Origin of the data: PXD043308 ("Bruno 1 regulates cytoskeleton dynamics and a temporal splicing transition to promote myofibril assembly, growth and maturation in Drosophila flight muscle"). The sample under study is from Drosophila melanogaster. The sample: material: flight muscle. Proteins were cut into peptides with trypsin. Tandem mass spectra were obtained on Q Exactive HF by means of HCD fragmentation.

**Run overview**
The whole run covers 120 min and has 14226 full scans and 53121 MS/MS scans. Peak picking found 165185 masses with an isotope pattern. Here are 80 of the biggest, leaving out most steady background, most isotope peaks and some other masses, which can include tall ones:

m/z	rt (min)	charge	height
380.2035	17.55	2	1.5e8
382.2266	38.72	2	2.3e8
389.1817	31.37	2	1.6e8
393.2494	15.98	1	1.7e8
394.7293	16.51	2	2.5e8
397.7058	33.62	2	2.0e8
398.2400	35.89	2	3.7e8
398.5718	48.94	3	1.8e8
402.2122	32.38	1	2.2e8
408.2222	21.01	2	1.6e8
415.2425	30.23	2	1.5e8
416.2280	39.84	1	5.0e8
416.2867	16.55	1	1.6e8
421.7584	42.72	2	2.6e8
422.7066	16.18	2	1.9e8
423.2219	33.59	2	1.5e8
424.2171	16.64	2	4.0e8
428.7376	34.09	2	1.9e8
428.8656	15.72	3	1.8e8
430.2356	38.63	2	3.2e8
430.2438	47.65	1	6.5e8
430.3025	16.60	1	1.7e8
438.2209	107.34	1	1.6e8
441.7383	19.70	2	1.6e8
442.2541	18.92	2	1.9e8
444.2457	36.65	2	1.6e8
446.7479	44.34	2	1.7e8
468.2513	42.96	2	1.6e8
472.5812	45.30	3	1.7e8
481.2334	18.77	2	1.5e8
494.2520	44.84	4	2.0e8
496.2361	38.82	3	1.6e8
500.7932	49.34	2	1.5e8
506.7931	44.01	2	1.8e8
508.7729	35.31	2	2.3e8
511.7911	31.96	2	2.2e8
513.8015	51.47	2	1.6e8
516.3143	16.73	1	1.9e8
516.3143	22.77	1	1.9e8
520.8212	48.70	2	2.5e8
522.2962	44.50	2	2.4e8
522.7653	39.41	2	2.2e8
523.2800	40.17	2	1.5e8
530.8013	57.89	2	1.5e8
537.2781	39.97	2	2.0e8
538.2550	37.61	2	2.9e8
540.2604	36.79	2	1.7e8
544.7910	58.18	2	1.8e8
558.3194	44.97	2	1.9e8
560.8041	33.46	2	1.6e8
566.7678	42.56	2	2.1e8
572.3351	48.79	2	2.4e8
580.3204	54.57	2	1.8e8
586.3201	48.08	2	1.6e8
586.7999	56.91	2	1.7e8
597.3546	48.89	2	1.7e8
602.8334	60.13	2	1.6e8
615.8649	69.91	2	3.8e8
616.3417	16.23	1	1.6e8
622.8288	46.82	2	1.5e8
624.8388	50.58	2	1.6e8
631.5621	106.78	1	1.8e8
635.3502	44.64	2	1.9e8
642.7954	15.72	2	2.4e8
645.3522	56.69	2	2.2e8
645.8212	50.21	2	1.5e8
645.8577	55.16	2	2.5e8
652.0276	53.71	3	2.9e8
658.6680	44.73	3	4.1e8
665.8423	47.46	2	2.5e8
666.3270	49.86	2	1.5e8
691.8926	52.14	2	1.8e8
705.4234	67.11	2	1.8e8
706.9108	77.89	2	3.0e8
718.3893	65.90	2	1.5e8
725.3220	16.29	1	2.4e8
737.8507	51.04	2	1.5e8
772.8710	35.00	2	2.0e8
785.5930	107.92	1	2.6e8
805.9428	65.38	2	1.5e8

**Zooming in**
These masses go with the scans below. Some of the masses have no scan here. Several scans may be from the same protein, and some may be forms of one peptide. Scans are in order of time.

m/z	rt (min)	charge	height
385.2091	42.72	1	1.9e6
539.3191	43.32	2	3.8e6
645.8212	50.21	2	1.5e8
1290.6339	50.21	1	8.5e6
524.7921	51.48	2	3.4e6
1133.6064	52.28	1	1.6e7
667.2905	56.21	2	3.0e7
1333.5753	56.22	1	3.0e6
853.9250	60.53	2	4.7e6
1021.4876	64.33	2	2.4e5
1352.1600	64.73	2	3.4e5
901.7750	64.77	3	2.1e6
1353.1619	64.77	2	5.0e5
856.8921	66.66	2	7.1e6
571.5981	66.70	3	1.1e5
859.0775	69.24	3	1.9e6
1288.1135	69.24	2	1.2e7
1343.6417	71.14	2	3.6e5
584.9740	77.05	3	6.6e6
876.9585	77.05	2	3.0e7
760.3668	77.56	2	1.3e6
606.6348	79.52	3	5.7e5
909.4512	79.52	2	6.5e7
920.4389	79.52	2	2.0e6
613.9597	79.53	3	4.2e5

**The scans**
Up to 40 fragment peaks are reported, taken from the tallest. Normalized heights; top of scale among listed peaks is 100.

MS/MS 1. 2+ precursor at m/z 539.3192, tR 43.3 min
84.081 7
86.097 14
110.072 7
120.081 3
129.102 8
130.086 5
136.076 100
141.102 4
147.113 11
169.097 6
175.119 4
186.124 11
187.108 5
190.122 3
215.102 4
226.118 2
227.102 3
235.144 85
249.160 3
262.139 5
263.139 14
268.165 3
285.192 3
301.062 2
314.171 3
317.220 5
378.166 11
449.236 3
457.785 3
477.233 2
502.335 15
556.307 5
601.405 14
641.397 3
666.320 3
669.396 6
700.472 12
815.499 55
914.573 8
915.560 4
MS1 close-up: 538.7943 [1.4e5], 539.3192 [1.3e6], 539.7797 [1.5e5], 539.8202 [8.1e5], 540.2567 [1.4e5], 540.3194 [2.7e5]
What each peak is:
m/z 147.113: y1
m/z 317.220: y3
m/z 502.335: y4
m/z 601.405: y5
m/z 700.472: y6
m/z 815.499: y7
m/z 914.573: y8
m/z 457.785: y8++
m/z 263.139: b2
m/z 378.166: b3
m/z 477.233: b4
m/z 129.102: y1-H2O
m/z 130.086: y1-NH3
m/z 235.144: a2
m/z 449.236: a4
m/z 187.108: int. VD-CO
m/z 215.102: int. VD
m/z 285.192: int. VK[Carbamidomethyl]
m/z 314.171: int. VDV
m/z 84.081: immonium K-NH3
m/z 86.097: immonium L/I
m/z 136.076: immonium Y
ID: YVDVVK[Carbamidomethyl]GLK
How sure: leaning, 75%
Protein: Larval serum protein 1 gamma chain (Lsp1gamma, P11997), if the peptide is right

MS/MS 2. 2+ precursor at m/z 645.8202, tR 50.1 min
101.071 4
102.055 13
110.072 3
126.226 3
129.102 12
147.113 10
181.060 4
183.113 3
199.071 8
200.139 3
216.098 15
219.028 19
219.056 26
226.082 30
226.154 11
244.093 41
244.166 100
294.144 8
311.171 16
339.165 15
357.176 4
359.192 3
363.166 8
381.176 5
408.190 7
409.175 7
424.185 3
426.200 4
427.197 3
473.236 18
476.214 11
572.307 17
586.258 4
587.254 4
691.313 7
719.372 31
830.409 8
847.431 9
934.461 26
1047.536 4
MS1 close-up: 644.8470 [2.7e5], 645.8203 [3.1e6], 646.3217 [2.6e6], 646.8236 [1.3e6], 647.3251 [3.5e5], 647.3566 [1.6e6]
What each peak is:
m/z 147.113: y1
m/z 244.166: y2
m/z 359.192: y3
m/z 473.236: y4
m/z 572.307: y5
m/z 719.372: y6
m/z 847.431: y7
m/z 934.461: y8
m/z 1047.536: y9
m/z 244.093: b2
m/z 357.176: b3
m/z 129.102: y1-H2O
m/z 226.154: y2-H2O
m/z 830.409: y7-NH3
m/z 226.082: b2-H2O
m/z 339.165: b3-H2O
m/z 426.200: b4-H2O
m/z 102.055: a1
m/z 216.098: a2
m/z 363.166: int. SQF
m/z 476.214: int. FVND
m/z 101.071: immonium Q
ID: ENLSQFVNDPK
How sure: confident, 99%
Protein: Larval serum protein 1 gamma chain (Lsp1gamma, P11997)

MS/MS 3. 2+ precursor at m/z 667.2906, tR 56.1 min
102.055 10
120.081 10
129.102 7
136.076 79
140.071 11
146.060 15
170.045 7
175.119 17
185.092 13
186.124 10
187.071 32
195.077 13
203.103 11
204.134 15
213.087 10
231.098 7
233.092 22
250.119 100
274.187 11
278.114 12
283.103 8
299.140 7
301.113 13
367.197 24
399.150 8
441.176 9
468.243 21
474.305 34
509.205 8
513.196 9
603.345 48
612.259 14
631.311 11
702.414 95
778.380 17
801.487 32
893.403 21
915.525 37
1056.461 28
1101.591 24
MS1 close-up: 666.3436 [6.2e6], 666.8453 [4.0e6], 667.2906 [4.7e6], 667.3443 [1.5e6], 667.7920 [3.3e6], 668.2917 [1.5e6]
What each peak is:
m/z 204.134: y2
m/z 367.197: y3
m/z 468.243: y4
m/z 631.311: y5
m/z 778.380: y6
m/z 893.403: y7
m/z 1056.461: y8
m/z 278.114: b2
m/z 441.176: b3
m/z 129.102: y1-H2O
m/z 186.124: y2-H2O
m/z 250.119: a2
m/z 120.081: immonium F
m/z 136.076: immonium Y
ID: NYYDFYTYGK
How sure: confident, 99%
Protein: Larval serum protein 1 gamma chain (Lsp1gamma, P11997)

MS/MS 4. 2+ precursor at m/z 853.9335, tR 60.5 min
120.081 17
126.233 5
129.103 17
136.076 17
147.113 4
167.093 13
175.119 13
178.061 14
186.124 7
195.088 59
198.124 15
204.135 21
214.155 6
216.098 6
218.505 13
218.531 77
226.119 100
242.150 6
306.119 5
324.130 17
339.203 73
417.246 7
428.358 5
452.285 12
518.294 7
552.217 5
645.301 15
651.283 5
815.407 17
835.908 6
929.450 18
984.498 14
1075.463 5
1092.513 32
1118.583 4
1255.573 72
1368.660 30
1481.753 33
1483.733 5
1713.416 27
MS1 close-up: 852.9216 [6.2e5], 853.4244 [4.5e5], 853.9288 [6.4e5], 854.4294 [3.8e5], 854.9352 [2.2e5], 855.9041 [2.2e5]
What each peak is:
m/z 175.119: y1
m/z 645.301: y5
m/z 815.407: y7
m/z 929.450: y8
m/z 1092.513: y9
m/z 1255.573: y10
m/z 1368.660: y11
m/z 1481.753: y12
m/z 226.119: b2
m/z 339.203: b3
m/z 452.285: b4
m/z 198.124: a2
m/z 214.155: int. QL-CO
m/z 242.150: int. QL
m/z 136.076: immonium Y
ID: PQLIYYNGIGYSYR
How sure: confident, 99%
Protein: Larval serum protein 1 gamma chain (Lsp1gamma, P11997) (or a close relative)

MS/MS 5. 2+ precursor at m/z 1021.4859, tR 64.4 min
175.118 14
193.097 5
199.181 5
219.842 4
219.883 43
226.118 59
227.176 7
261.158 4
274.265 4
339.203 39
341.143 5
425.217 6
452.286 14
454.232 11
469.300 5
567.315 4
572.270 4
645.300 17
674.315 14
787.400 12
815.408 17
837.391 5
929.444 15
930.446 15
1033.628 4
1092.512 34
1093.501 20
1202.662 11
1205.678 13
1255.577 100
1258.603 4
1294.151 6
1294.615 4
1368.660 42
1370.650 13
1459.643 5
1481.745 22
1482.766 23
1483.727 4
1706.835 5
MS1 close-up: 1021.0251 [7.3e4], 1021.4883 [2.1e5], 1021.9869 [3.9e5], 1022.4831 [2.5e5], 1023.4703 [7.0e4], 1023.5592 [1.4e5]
Compared with scan 4, the neutral mass is about 335.10 Da heavier. The peaks in common include that scan's y1, y5, y7, y8, y9, y10, y11 and y12. Moved by the same mass: that scan's b3 to 674.315 (b6 here), b4 to 787.400 (b7 here).
What each peak is:
m/z 175.118: y1
m/z 425.217: y3
m/z 645.300: y5
m/z 815.408: y7
m/z 929.444: y8
m/z 1092.512: y9
m/z 1255.577: y10
m/z 1368.660: y11
m/z 1481.745: y12
m/z 674.315: b6
m/z 787.400: b7
m/z 193.097: a2
m/z 199.181: int. LI-CO
m/z 226.118: int. PQ
m/z 227.176: int. LI
m/z 339.203: int. PQL
m/z 341.143: int. DPQ
m/z 452.286: int. PQLI
m/z 454.232: int. DPQL
m/z 930.446: y8 M+1
ID: GYDPQLIYYNGIGYSYR
How sure: confident, 99%
Protein: Larval serum protein 1 gamma chain (Lsp1gamma, P11997) (or a close relative)

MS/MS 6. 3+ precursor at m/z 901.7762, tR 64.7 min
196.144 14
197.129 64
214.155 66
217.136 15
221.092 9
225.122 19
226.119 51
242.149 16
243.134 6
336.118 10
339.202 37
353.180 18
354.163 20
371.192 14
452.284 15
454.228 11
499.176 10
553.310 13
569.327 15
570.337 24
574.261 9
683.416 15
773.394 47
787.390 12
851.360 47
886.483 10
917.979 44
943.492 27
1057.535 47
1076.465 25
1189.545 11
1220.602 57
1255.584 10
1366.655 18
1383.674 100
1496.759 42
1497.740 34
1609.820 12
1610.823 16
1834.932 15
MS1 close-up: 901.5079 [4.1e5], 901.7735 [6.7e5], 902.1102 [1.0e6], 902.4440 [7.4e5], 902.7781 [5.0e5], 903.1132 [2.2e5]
What each peak is:
m/z 553.310: y4
m/z 773.394: y6
m/z 886.483: y7
m/z 943.492: y8
m/z 1057.535: y9
m/z 1220.602: y10
m/z 1383.674: y11
m/z 1496.759: y12
m/z 1609.820: y13
m/z 1834.932: y15
m/z 917.979: y15++
m/z 242.149: b2
m/z 371.192: b3
m/z 1366.655: y11-NH3
m/z 225.122: b2-NH3
m/z 353.180: b3-H2O
m/z 354.163: b3-NH3
m/z 574.261: b5-NH3
m/z 851.360: b7-H2O
m/z 1076.465: b9-H2O
m/z 1189.545: b10-H2O
m/z 214.155: a2
m/z 221.092: int. YG
m/z 226.119: int. PQ
m/z 243.134: int. IE
m/z 336.118: int. GYD
m/z 339.202: int. PQL
m/z 452.284: int. PQLI
m/z 454.228: int. DPQL
m/z 1610.823: y13 M+1
ID: QIEYGYDPQLIYYNGIGYSYRK
How sure: confident, 99%
Protein: Larval serum protein 1 gamma chain (Lsp1gamma, P11997)

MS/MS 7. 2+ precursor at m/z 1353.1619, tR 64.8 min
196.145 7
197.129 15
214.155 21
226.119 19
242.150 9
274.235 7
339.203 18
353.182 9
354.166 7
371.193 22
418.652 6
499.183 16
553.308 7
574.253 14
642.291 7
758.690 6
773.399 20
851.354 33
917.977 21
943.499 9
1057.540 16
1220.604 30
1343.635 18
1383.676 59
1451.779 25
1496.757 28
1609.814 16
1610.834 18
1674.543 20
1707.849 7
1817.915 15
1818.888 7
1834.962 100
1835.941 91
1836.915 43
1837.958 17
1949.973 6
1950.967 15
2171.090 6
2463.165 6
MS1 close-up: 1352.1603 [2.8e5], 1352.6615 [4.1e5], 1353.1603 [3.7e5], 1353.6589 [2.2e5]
What each peak is:
m/z 553.308: y4
m/z 773.399: y6
m/z 943.499: y8
m/z 1057.540: y9
m/z 1220.604: y10
m/z 1383.676: y11
m/z 1496.757: y12
m/z 1834.962: y15
m/z 917.977: y15++
m/z 1949.973: y16
m/z 242.150: b2
m/z 371.193: b3
m/z 1817.915: y15-NH3
m/z 353.182: b3-H2O
m/z 354.166: b3-NH3
m/z 574.253: b5-NH3
m/z 851.354: b7-H2O
m/z 214.155: a2
m/z 1343.635: prec-NH3++
m/z 226.119: int. PQ
m/z 339.203: int. PQL
m/z 499.183: int. YGYD
m/z 1950.967: y16 M+1
ID: QIEYGYDPQLIYYNGIGYSYRK as its M+2 isotope
How sure: confident, 99%
Protein: Larval serum protein 1 gamma chain (Lsp1gamma, P11997)

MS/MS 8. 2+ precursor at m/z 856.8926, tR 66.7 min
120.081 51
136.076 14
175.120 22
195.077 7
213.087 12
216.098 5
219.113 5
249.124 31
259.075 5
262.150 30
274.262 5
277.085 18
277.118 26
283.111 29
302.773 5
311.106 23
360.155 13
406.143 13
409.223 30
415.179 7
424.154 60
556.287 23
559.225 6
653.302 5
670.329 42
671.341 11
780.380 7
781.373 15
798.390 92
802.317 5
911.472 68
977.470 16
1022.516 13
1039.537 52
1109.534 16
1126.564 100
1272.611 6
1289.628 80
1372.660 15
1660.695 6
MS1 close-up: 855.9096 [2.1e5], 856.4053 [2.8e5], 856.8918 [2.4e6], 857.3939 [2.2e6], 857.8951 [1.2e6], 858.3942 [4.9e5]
What each peak is:
m/z 175.120: y1
m/z 262.150: y2
m/z 409.223: y3
m/z 556.287: y4
m/z 670.329: y5
m/z 798.390: y6
m/z 911.472: y7
m/z 1039.537: y8
m/z 1126.564: y9
m/z 1289.628: y10
m/z 277.118: b2
m/z 424.154: b3
m/z 802.317: b6
m/z 653.302: y5-NH3
m/z 780.380: y6-H2O
m/z 781.373: y6-NH3
m/z 1022.516: y8-NH3
m/z 1109.534: y9-NH3
m/z 1272.611: y10-NH3
m/z 1372.660: y11-CH4SO
m/z 360.155: b3-CH4SO
m/z 406.143: b3-H2O
m/z 249.124: a2
m/z 216.098: int. SQ
m/z 259.075: int. EM[Oxidation]-H2O
m/z 277.085: int. EM[Oxidation]
m/z 283.111: int. M[Oxidation]Y-CO
m/z 311.106: int. M[Oxidation]Y
m/z 120.081: immonium F
m/z 136.076: immonium Y
ID: FEM[Oxidation]YSQIQNFFSR
How sure: confident, 99%
Protein: Larval serum protein 1 gamma chain (Lsp1gamma, P11997)

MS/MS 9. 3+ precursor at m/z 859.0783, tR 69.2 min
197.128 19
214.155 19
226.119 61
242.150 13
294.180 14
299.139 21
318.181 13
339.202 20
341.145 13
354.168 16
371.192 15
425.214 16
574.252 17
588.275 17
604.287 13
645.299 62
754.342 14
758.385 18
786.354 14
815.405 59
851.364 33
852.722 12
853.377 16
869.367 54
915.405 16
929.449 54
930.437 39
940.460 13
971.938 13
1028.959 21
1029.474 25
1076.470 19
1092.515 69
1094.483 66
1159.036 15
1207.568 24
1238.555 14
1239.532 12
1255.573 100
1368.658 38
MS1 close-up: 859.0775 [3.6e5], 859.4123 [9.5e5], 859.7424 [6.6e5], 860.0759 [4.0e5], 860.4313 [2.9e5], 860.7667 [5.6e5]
Relative to scan 6, the neutral mass is about 128.09 Da lighter. Recurring here: that scan's b2 and b3. Shifted by that mass: scan 6's y4 to 425.214 (y3 here), y6 to 645.299 (y5 here), y7 to 758.385 (y6 here), y8 to 815.405 (y7 here), y9 to 929.449 (y8 here).
What each peak is:
m/z 425.214: y3
m/z 588.275: y4
m/z 645.299: y5
m/z 758.385: y6
m/z 815.405: y7
m/z 929.449: y8
m/z 1092.515: y9
m/z 1255.573: y10
m/z 1368.658: y11
m/z 242.150: b2
m/z 371.192: b3
m/z 754.342: b6
m/z 869.367: b7
m/z 1094.483: b9
m/z 1207.568: b10
m/z 1238.555: y10-NH3
m/z 1159.036: y19-NH3++
m/z 354.168: b3-NH3
m/z 574.252: b5-NH3
m/z 851.364: b7-H2O
m/z 1076.470: b9-H2O
m/z 214.155: a2
m/z 226.119: int. PQ
m/z 339.202: int. PQL
m/z 341.145: int. DPQ
ID: QIEYGYDPQLIYYNGIGYSYR
How sure: confident, 99%
Protein: Larval serum protein 1 gamma chain (Lsp1gamma, P11997)

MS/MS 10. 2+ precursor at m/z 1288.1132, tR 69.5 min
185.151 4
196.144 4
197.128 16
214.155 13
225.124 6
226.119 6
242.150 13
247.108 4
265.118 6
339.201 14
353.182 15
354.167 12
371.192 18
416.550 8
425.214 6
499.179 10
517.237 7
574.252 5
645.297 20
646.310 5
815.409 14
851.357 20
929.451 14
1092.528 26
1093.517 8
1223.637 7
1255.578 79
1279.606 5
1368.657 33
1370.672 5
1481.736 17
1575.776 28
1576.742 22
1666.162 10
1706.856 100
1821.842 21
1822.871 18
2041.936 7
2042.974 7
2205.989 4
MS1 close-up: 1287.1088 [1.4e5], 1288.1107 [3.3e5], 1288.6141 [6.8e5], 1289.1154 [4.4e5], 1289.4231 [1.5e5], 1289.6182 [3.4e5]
Same neutral mass as scan 9, at another charge and at about the same time. Recurring here: scan 9's b3, y3, y5, y7, y8, y9, y10 and y11.
What each peak is:
m/z 425.214: y3
m/z 645.297: y5
m/z 815.409: y7
m/z 929.451: y8
m/z 1092.528: y9
m/z 1255.578: y10
m/z 1368.657: y11
m/z 1481.736: y12
m/z 1706.856: y14
m/z 2041.936: y17
m/z 242.150: b2
m/z 371.192: b3
m/z 225.124: b2-NH3
m/z 353.182: b3-H2O
m/z 354.167: b3-NH3
m/z 517.237: b4-NH3
m/z 574.252: b5-NH3
m/z 851.357: b7-H2O
m/z 214.155: a2
m/z 1279.606: prec-NH3++
m/z 226.119: int. PQ
m/z 339.201: int. PQL
m/z 499.179: int. YGYD
ID: QIEYGYDPQLIYYNGIGYSYR
How sure: confident, 99%
Protein: Larval serum protein 1 gamma chain (Lsp1gamma, P11997)

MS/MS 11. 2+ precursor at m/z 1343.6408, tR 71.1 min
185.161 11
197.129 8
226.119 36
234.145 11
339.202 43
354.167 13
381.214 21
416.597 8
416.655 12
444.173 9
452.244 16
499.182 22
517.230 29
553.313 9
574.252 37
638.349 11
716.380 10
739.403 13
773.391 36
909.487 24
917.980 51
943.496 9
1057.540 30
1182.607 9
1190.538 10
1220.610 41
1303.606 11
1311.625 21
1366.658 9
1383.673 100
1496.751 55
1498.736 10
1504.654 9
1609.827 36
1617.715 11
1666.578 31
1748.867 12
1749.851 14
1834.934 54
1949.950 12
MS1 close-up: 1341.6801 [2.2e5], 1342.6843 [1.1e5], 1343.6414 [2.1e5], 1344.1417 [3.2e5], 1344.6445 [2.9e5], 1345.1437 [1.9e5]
Against scan 6, the neutral mass is about 17.04 Da lighter. The peaks in common include scan 6's y8, y9, y10, y11, y12, y13, y15 and y15++.
What each peak is:
m/z 553.313: y4
m/z 716.380: y5
m/z 773.391: y6
m/z 943.496: y8
m/z 1057.540: y9
m/z 1220.610: y10
m/z 1383.673: y11
m/z 1496.751: y12
m/z 1609.827: y13
m/z 1834.934: y15
m/z 917.980: y15++
m/z 1949.950: y16
m/z 354.167: b3
m/z 517.230: b4
m/z 574.252: b5
m/z 1190.538: b10
m/z 1303.606: b11
m/z 1366.658: y11-NH3
m/z 197.129: a2
m/z 226.119: int. PQ
m/z 339.202: int. PQL
m/z 499.182: int. YGYD
ID: [Gln->pyro-Glu]-QIEYGYDPQLIYYNGIGYSYRK
How sure: confident, 99%
Protein: Larval serum protein 1 gamma chain (Lsp1gamma, P11997)

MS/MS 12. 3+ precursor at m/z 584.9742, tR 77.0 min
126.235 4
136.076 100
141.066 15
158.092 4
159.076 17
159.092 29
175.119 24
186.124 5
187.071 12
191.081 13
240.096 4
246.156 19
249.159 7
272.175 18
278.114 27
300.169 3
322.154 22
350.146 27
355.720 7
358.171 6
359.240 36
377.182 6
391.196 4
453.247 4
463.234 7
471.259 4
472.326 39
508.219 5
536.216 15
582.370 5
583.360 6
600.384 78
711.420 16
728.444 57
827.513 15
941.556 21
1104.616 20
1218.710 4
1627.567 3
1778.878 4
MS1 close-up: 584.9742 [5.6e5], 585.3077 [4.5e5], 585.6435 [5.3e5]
What each peak is:
m/z 175.119: y1
m/z 246.156: y2
m/z 359.240: y3
m/z 472.326: y4
m/z 600.384: y5
m/z 728.444: y6
m/z 827.513: y7
m/z 941.556: y8
m/z 1104.616: y9
m/z 187.071: b2
m/z 536.216: b4
m/z 158.092: y1-NH3
m/z 583.360: y5-NH3
m/z 711.420: y6-NH3
m/z 159.076: a2
m/z 508.219: a4
m/z 272.175: int. WI-CO
m/z 278.114: int. YN
m/z 300.169: int. WI
m/z 377.182: int. YNV
m/z 391.196: int. IYN
m/z 463.234: int. YWI
m/z 136.076: immonium Y
m/z 159.092: immonium W
ID: GEYWIYNVQQILAR
How sure: confident, 99%
Protein: Larval serum protein 1 gamma chain (Lsp1gamma, P11997)

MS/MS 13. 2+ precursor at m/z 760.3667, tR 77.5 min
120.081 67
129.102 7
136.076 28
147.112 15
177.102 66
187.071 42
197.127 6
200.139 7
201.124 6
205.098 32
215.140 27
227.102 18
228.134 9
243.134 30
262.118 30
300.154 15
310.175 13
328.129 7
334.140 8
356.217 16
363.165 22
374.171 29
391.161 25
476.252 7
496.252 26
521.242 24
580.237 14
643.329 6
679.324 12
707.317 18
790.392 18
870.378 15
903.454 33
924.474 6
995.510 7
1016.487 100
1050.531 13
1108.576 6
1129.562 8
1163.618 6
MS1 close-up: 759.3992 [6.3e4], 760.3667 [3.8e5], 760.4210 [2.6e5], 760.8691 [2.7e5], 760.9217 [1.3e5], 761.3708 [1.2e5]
What each peak is:
m/z 147.112: y1
m/z 310.175: y2
m/z 496.252: y3
m/z 643.329: y4
m/z 790.392: y5
m/z 1016.487: y7
m/z 1129.562: y8
m/z 205.098: b2
m/z 262.118: b3
m/z 391.161: b4
m/z 129.102: y1-H2O
m/z 177.102: a2
m/z 363.165: a4
m/z 187.071: int. GE
m/z 215.140: int. EI-CO
m/z 227.102: int. PE
m/z 243.134: int. EI
m/z 300.154: int. GEI
m/z 334.140: int. FGE
m/z 374.171: int. PEF
m/z 521.242: int. PEFF
m/z 707.317: int. PEFFW
m/z 870.378: int. PEFFWY
m/z 120.081: immonium F
m/z 136.076: immonium Y
ID: GFGEIPEFFWYK
How sure: confident, 99%
Protein: Larval serum protein 1 gamma chain (Lsp1gamma, P11997)

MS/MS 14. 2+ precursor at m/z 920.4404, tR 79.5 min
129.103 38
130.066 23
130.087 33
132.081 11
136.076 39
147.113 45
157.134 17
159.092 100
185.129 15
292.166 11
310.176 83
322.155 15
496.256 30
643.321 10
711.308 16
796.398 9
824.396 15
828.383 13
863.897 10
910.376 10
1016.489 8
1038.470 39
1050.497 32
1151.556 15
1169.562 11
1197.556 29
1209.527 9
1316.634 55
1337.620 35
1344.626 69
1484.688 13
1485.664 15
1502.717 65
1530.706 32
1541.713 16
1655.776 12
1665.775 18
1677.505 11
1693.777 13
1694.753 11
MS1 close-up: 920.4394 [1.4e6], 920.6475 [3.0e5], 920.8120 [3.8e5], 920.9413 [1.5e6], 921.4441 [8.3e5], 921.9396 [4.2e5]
Compared with scan 13, the neutral mass is about 320.15 Da heavier. The peaks in common include that scan's y1, y2, y3, y4 and y7. Shifted by that mass: scan 13's b4 to 711.308 (b7 here).
What each peak is:
m/z 147.113: y1
m/z 310.176: y2
m/z 496.256: y3
m/z 643.321: y4
m/z 1016.489: y7
m/z 1337.620: y10
m/z 1484.688: y11
m/z 1541.713: y12
m/z 828.383: y13++
m/z 863.897: y14++
m/z 185.129: b2
m/z 711.308: b7
m/z 824.396: b8
m/z 1050.497: b10
m/z 1197.556: b11
m/z 1344.626: b12
m/z 1530.706: b13
m/z 1693.777: b14
m/z 129.103: y1-H2O
m/z 130.087: y1-NH3
m/z 292.166: y2-H2O
m/z 157.134: a2
m/z 796.398: a8
m/z 1169.562: a11
m/z 1316.634: a12
m/z 1502.717: a13
m/z 1665.775: a14
m/z 136.076: immonium Y
m/z 159.092: immonium W
ID: LANGFGEIPEFFWYK and a sodium ion in place of a proton (+21.982 Da), position not fixed by the fragments
How sure: fairly confident, 90%
Protein: Larval serum protein 1 gamma chain (Lsp1gamma, P11997)

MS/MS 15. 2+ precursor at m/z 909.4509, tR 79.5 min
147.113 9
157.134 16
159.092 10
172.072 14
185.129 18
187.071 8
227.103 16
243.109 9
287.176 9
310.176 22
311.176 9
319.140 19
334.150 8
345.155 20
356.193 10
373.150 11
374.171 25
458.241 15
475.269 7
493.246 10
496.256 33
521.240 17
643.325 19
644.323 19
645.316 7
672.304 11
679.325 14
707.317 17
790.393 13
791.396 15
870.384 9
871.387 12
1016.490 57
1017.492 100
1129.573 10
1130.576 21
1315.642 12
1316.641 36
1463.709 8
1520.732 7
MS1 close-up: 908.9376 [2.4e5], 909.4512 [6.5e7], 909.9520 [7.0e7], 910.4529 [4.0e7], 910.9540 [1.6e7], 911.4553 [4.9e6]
Against scan 14, this peptide measures about 21.98 Da lighter. Recurring here: that scan's b2, y1, y2, y3, y4 and y7. Shifted by that mass: that scan's y10 to 1315.642.
What each peak is:
m/z 147.113: y1
m/z 310.176: y2
m/z 496.256: y3
m/z 643.325: y4
m/z 790.393: y5
m/z 1016.490: y7
m/z 1129.573: y8
m/z 1315.642: y10
m/z 185.129: b2
m/z 356.193: b4
m/z 672.304: b7-NH3
m/z 157.134: a2
m/z 243.109: int. ANG
m/z 319.140: int. NGF
m/z 374.171: int. PEF
m/z 521.240: int. PEFF
m/z 707.317: int. PEFFW
m/z 870.384: int. PEFFWY
m/z 159.092: immonium W
ID: LANGFGEIPEFFWYK
How sure: confident, 99%
Protein: Larval serum protein 1 gamma chain (Lsp1gamma, P11997)

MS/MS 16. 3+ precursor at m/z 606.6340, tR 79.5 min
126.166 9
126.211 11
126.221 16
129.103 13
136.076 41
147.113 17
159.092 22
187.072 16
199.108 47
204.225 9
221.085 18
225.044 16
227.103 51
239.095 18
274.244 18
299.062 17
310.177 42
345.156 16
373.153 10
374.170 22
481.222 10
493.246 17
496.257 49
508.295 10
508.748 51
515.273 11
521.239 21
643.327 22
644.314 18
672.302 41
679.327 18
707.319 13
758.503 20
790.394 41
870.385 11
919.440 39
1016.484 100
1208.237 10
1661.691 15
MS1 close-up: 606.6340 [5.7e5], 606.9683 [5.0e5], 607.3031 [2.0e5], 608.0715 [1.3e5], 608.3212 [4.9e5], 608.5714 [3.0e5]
The same neutral mass as scan 15, in a different charge state and at about the same time. The peaks in common include that scan's y1, y2, y3, y4, y5 and y7.
What each peak is:
m/z 147.113: y1
m/z 310.177: y2
m/z 496.257: y3
m/z 643.327: y4
m/z 790.394: y5
m/z 919.440: y6
m/z 1016.484: y7
m/z 508.748: y7++
m/z 129.103: y1-H2O
m/z 672.302: b7-NH3
m/z 187.072: int. GE
m/z 199.108: int. PE-CO
m/z 227.103: int. PE
m/z 374.170: int. PEF
m/z 481.222: int. FFW
m/z 521.239: int. PEFF
m/z 707.319: int. PEFFW
m/z 870.385: int. PEFFWY
m/z 136.076: immonium Y
m/z 159.092: immonium W
ID: LANGFGEIPEFFWYK
How sure: confident, 99%
Protein: Larval serum protein 1 gamma chain (Lsp1gamma, P11997)

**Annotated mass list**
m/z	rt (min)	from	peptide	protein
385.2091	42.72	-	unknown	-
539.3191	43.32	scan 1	YVDVVK[Carbamidomethyl]GLK (uncertain)	Lsp1gamma, if the peptide is right
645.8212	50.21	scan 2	ENLSQFVNDPK	Lsp1gamma
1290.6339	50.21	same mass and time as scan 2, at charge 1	ENLSQFVNDPK	Lsp1gamma
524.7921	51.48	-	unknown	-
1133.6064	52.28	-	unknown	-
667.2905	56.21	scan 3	NYYDFYTYGK	Lsp1gamma
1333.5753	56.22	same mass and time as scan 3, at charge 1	NYYDFYTYGK	Lsp1gamma
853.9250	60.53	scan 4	PQLIYYNGIGYSYR	Lsp1gamma (or a close relative)
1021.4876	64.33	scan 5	GYDPQLIYYNGIGYSYR	Lsp1gamma (or a close relative)
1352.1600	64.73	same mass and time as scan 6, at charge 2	QIEYGYDPQLIYYNGIGYSYRK	Lsp1gamma
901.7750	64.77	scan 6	QIEYGYDPQLIYYNGIGYSYRK	Lsp1gamma
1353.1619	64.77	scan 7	QIEYGYDPQLIYYNGIGYSYRK as its M+2 isotope	Lsp1gamma
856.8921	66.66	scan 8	FEM[Oxidation]YSQIQNFFSR	Lsp1gamma
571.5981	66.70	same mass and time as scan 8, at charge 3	FEM[Oxidation]YSQIQNFFSR	Lsp1gamma
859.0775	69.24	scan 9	QIEYGYDPQLIYYNGIGYSYR	Lsp1gamma
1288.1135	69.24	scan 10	QIEYGYDPQLIYYNGIGYSYR	Lsp1gamma
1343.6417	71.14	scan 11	[Gln->pyro-Glu]-QIEYGYDPQLIYYNGIGYSYRK	Lsp1gamma
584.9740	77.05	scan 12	GEYWIYNVQQILAR	Lsp1gamma
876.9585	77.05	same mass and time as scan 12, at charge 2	GEYWIYNVQQILAR	Lsp1gamma
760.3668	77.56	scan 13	GFGEIPEFFWYK	Lsp1gamma
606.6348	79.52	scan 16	LANGFGEIPEFFWYK	Lsp1gamma
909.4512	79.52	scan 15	LANGFGEIPEFFWYK	Lsp1gamma
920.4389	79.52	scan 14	LANGFGEIPEFFWYK, carrying a sodium ion in place of a proton (+21.982 Da) at an undetermined site	Lsp1gamma
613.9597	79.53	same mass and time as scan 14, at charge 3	LANGFGEIPEFFWYK with a sodium ion in place of a proton (+21.982 Da); the site is not settled	Lsp1gamma

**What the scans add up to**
- Scans 2, 3, 4, 5, 6, 7, 8, 9, 10, 11, 12, 13, 14, 15 and 16: 10 peptides of Larval serum protein 1 gamma chain (Lsp1gamma, P11997). These scans cover residues 241-251, 318-331 and 337-396 of its 772 residues. 2 of the peptides could also come from a close relative. Scan 1 may belong here too.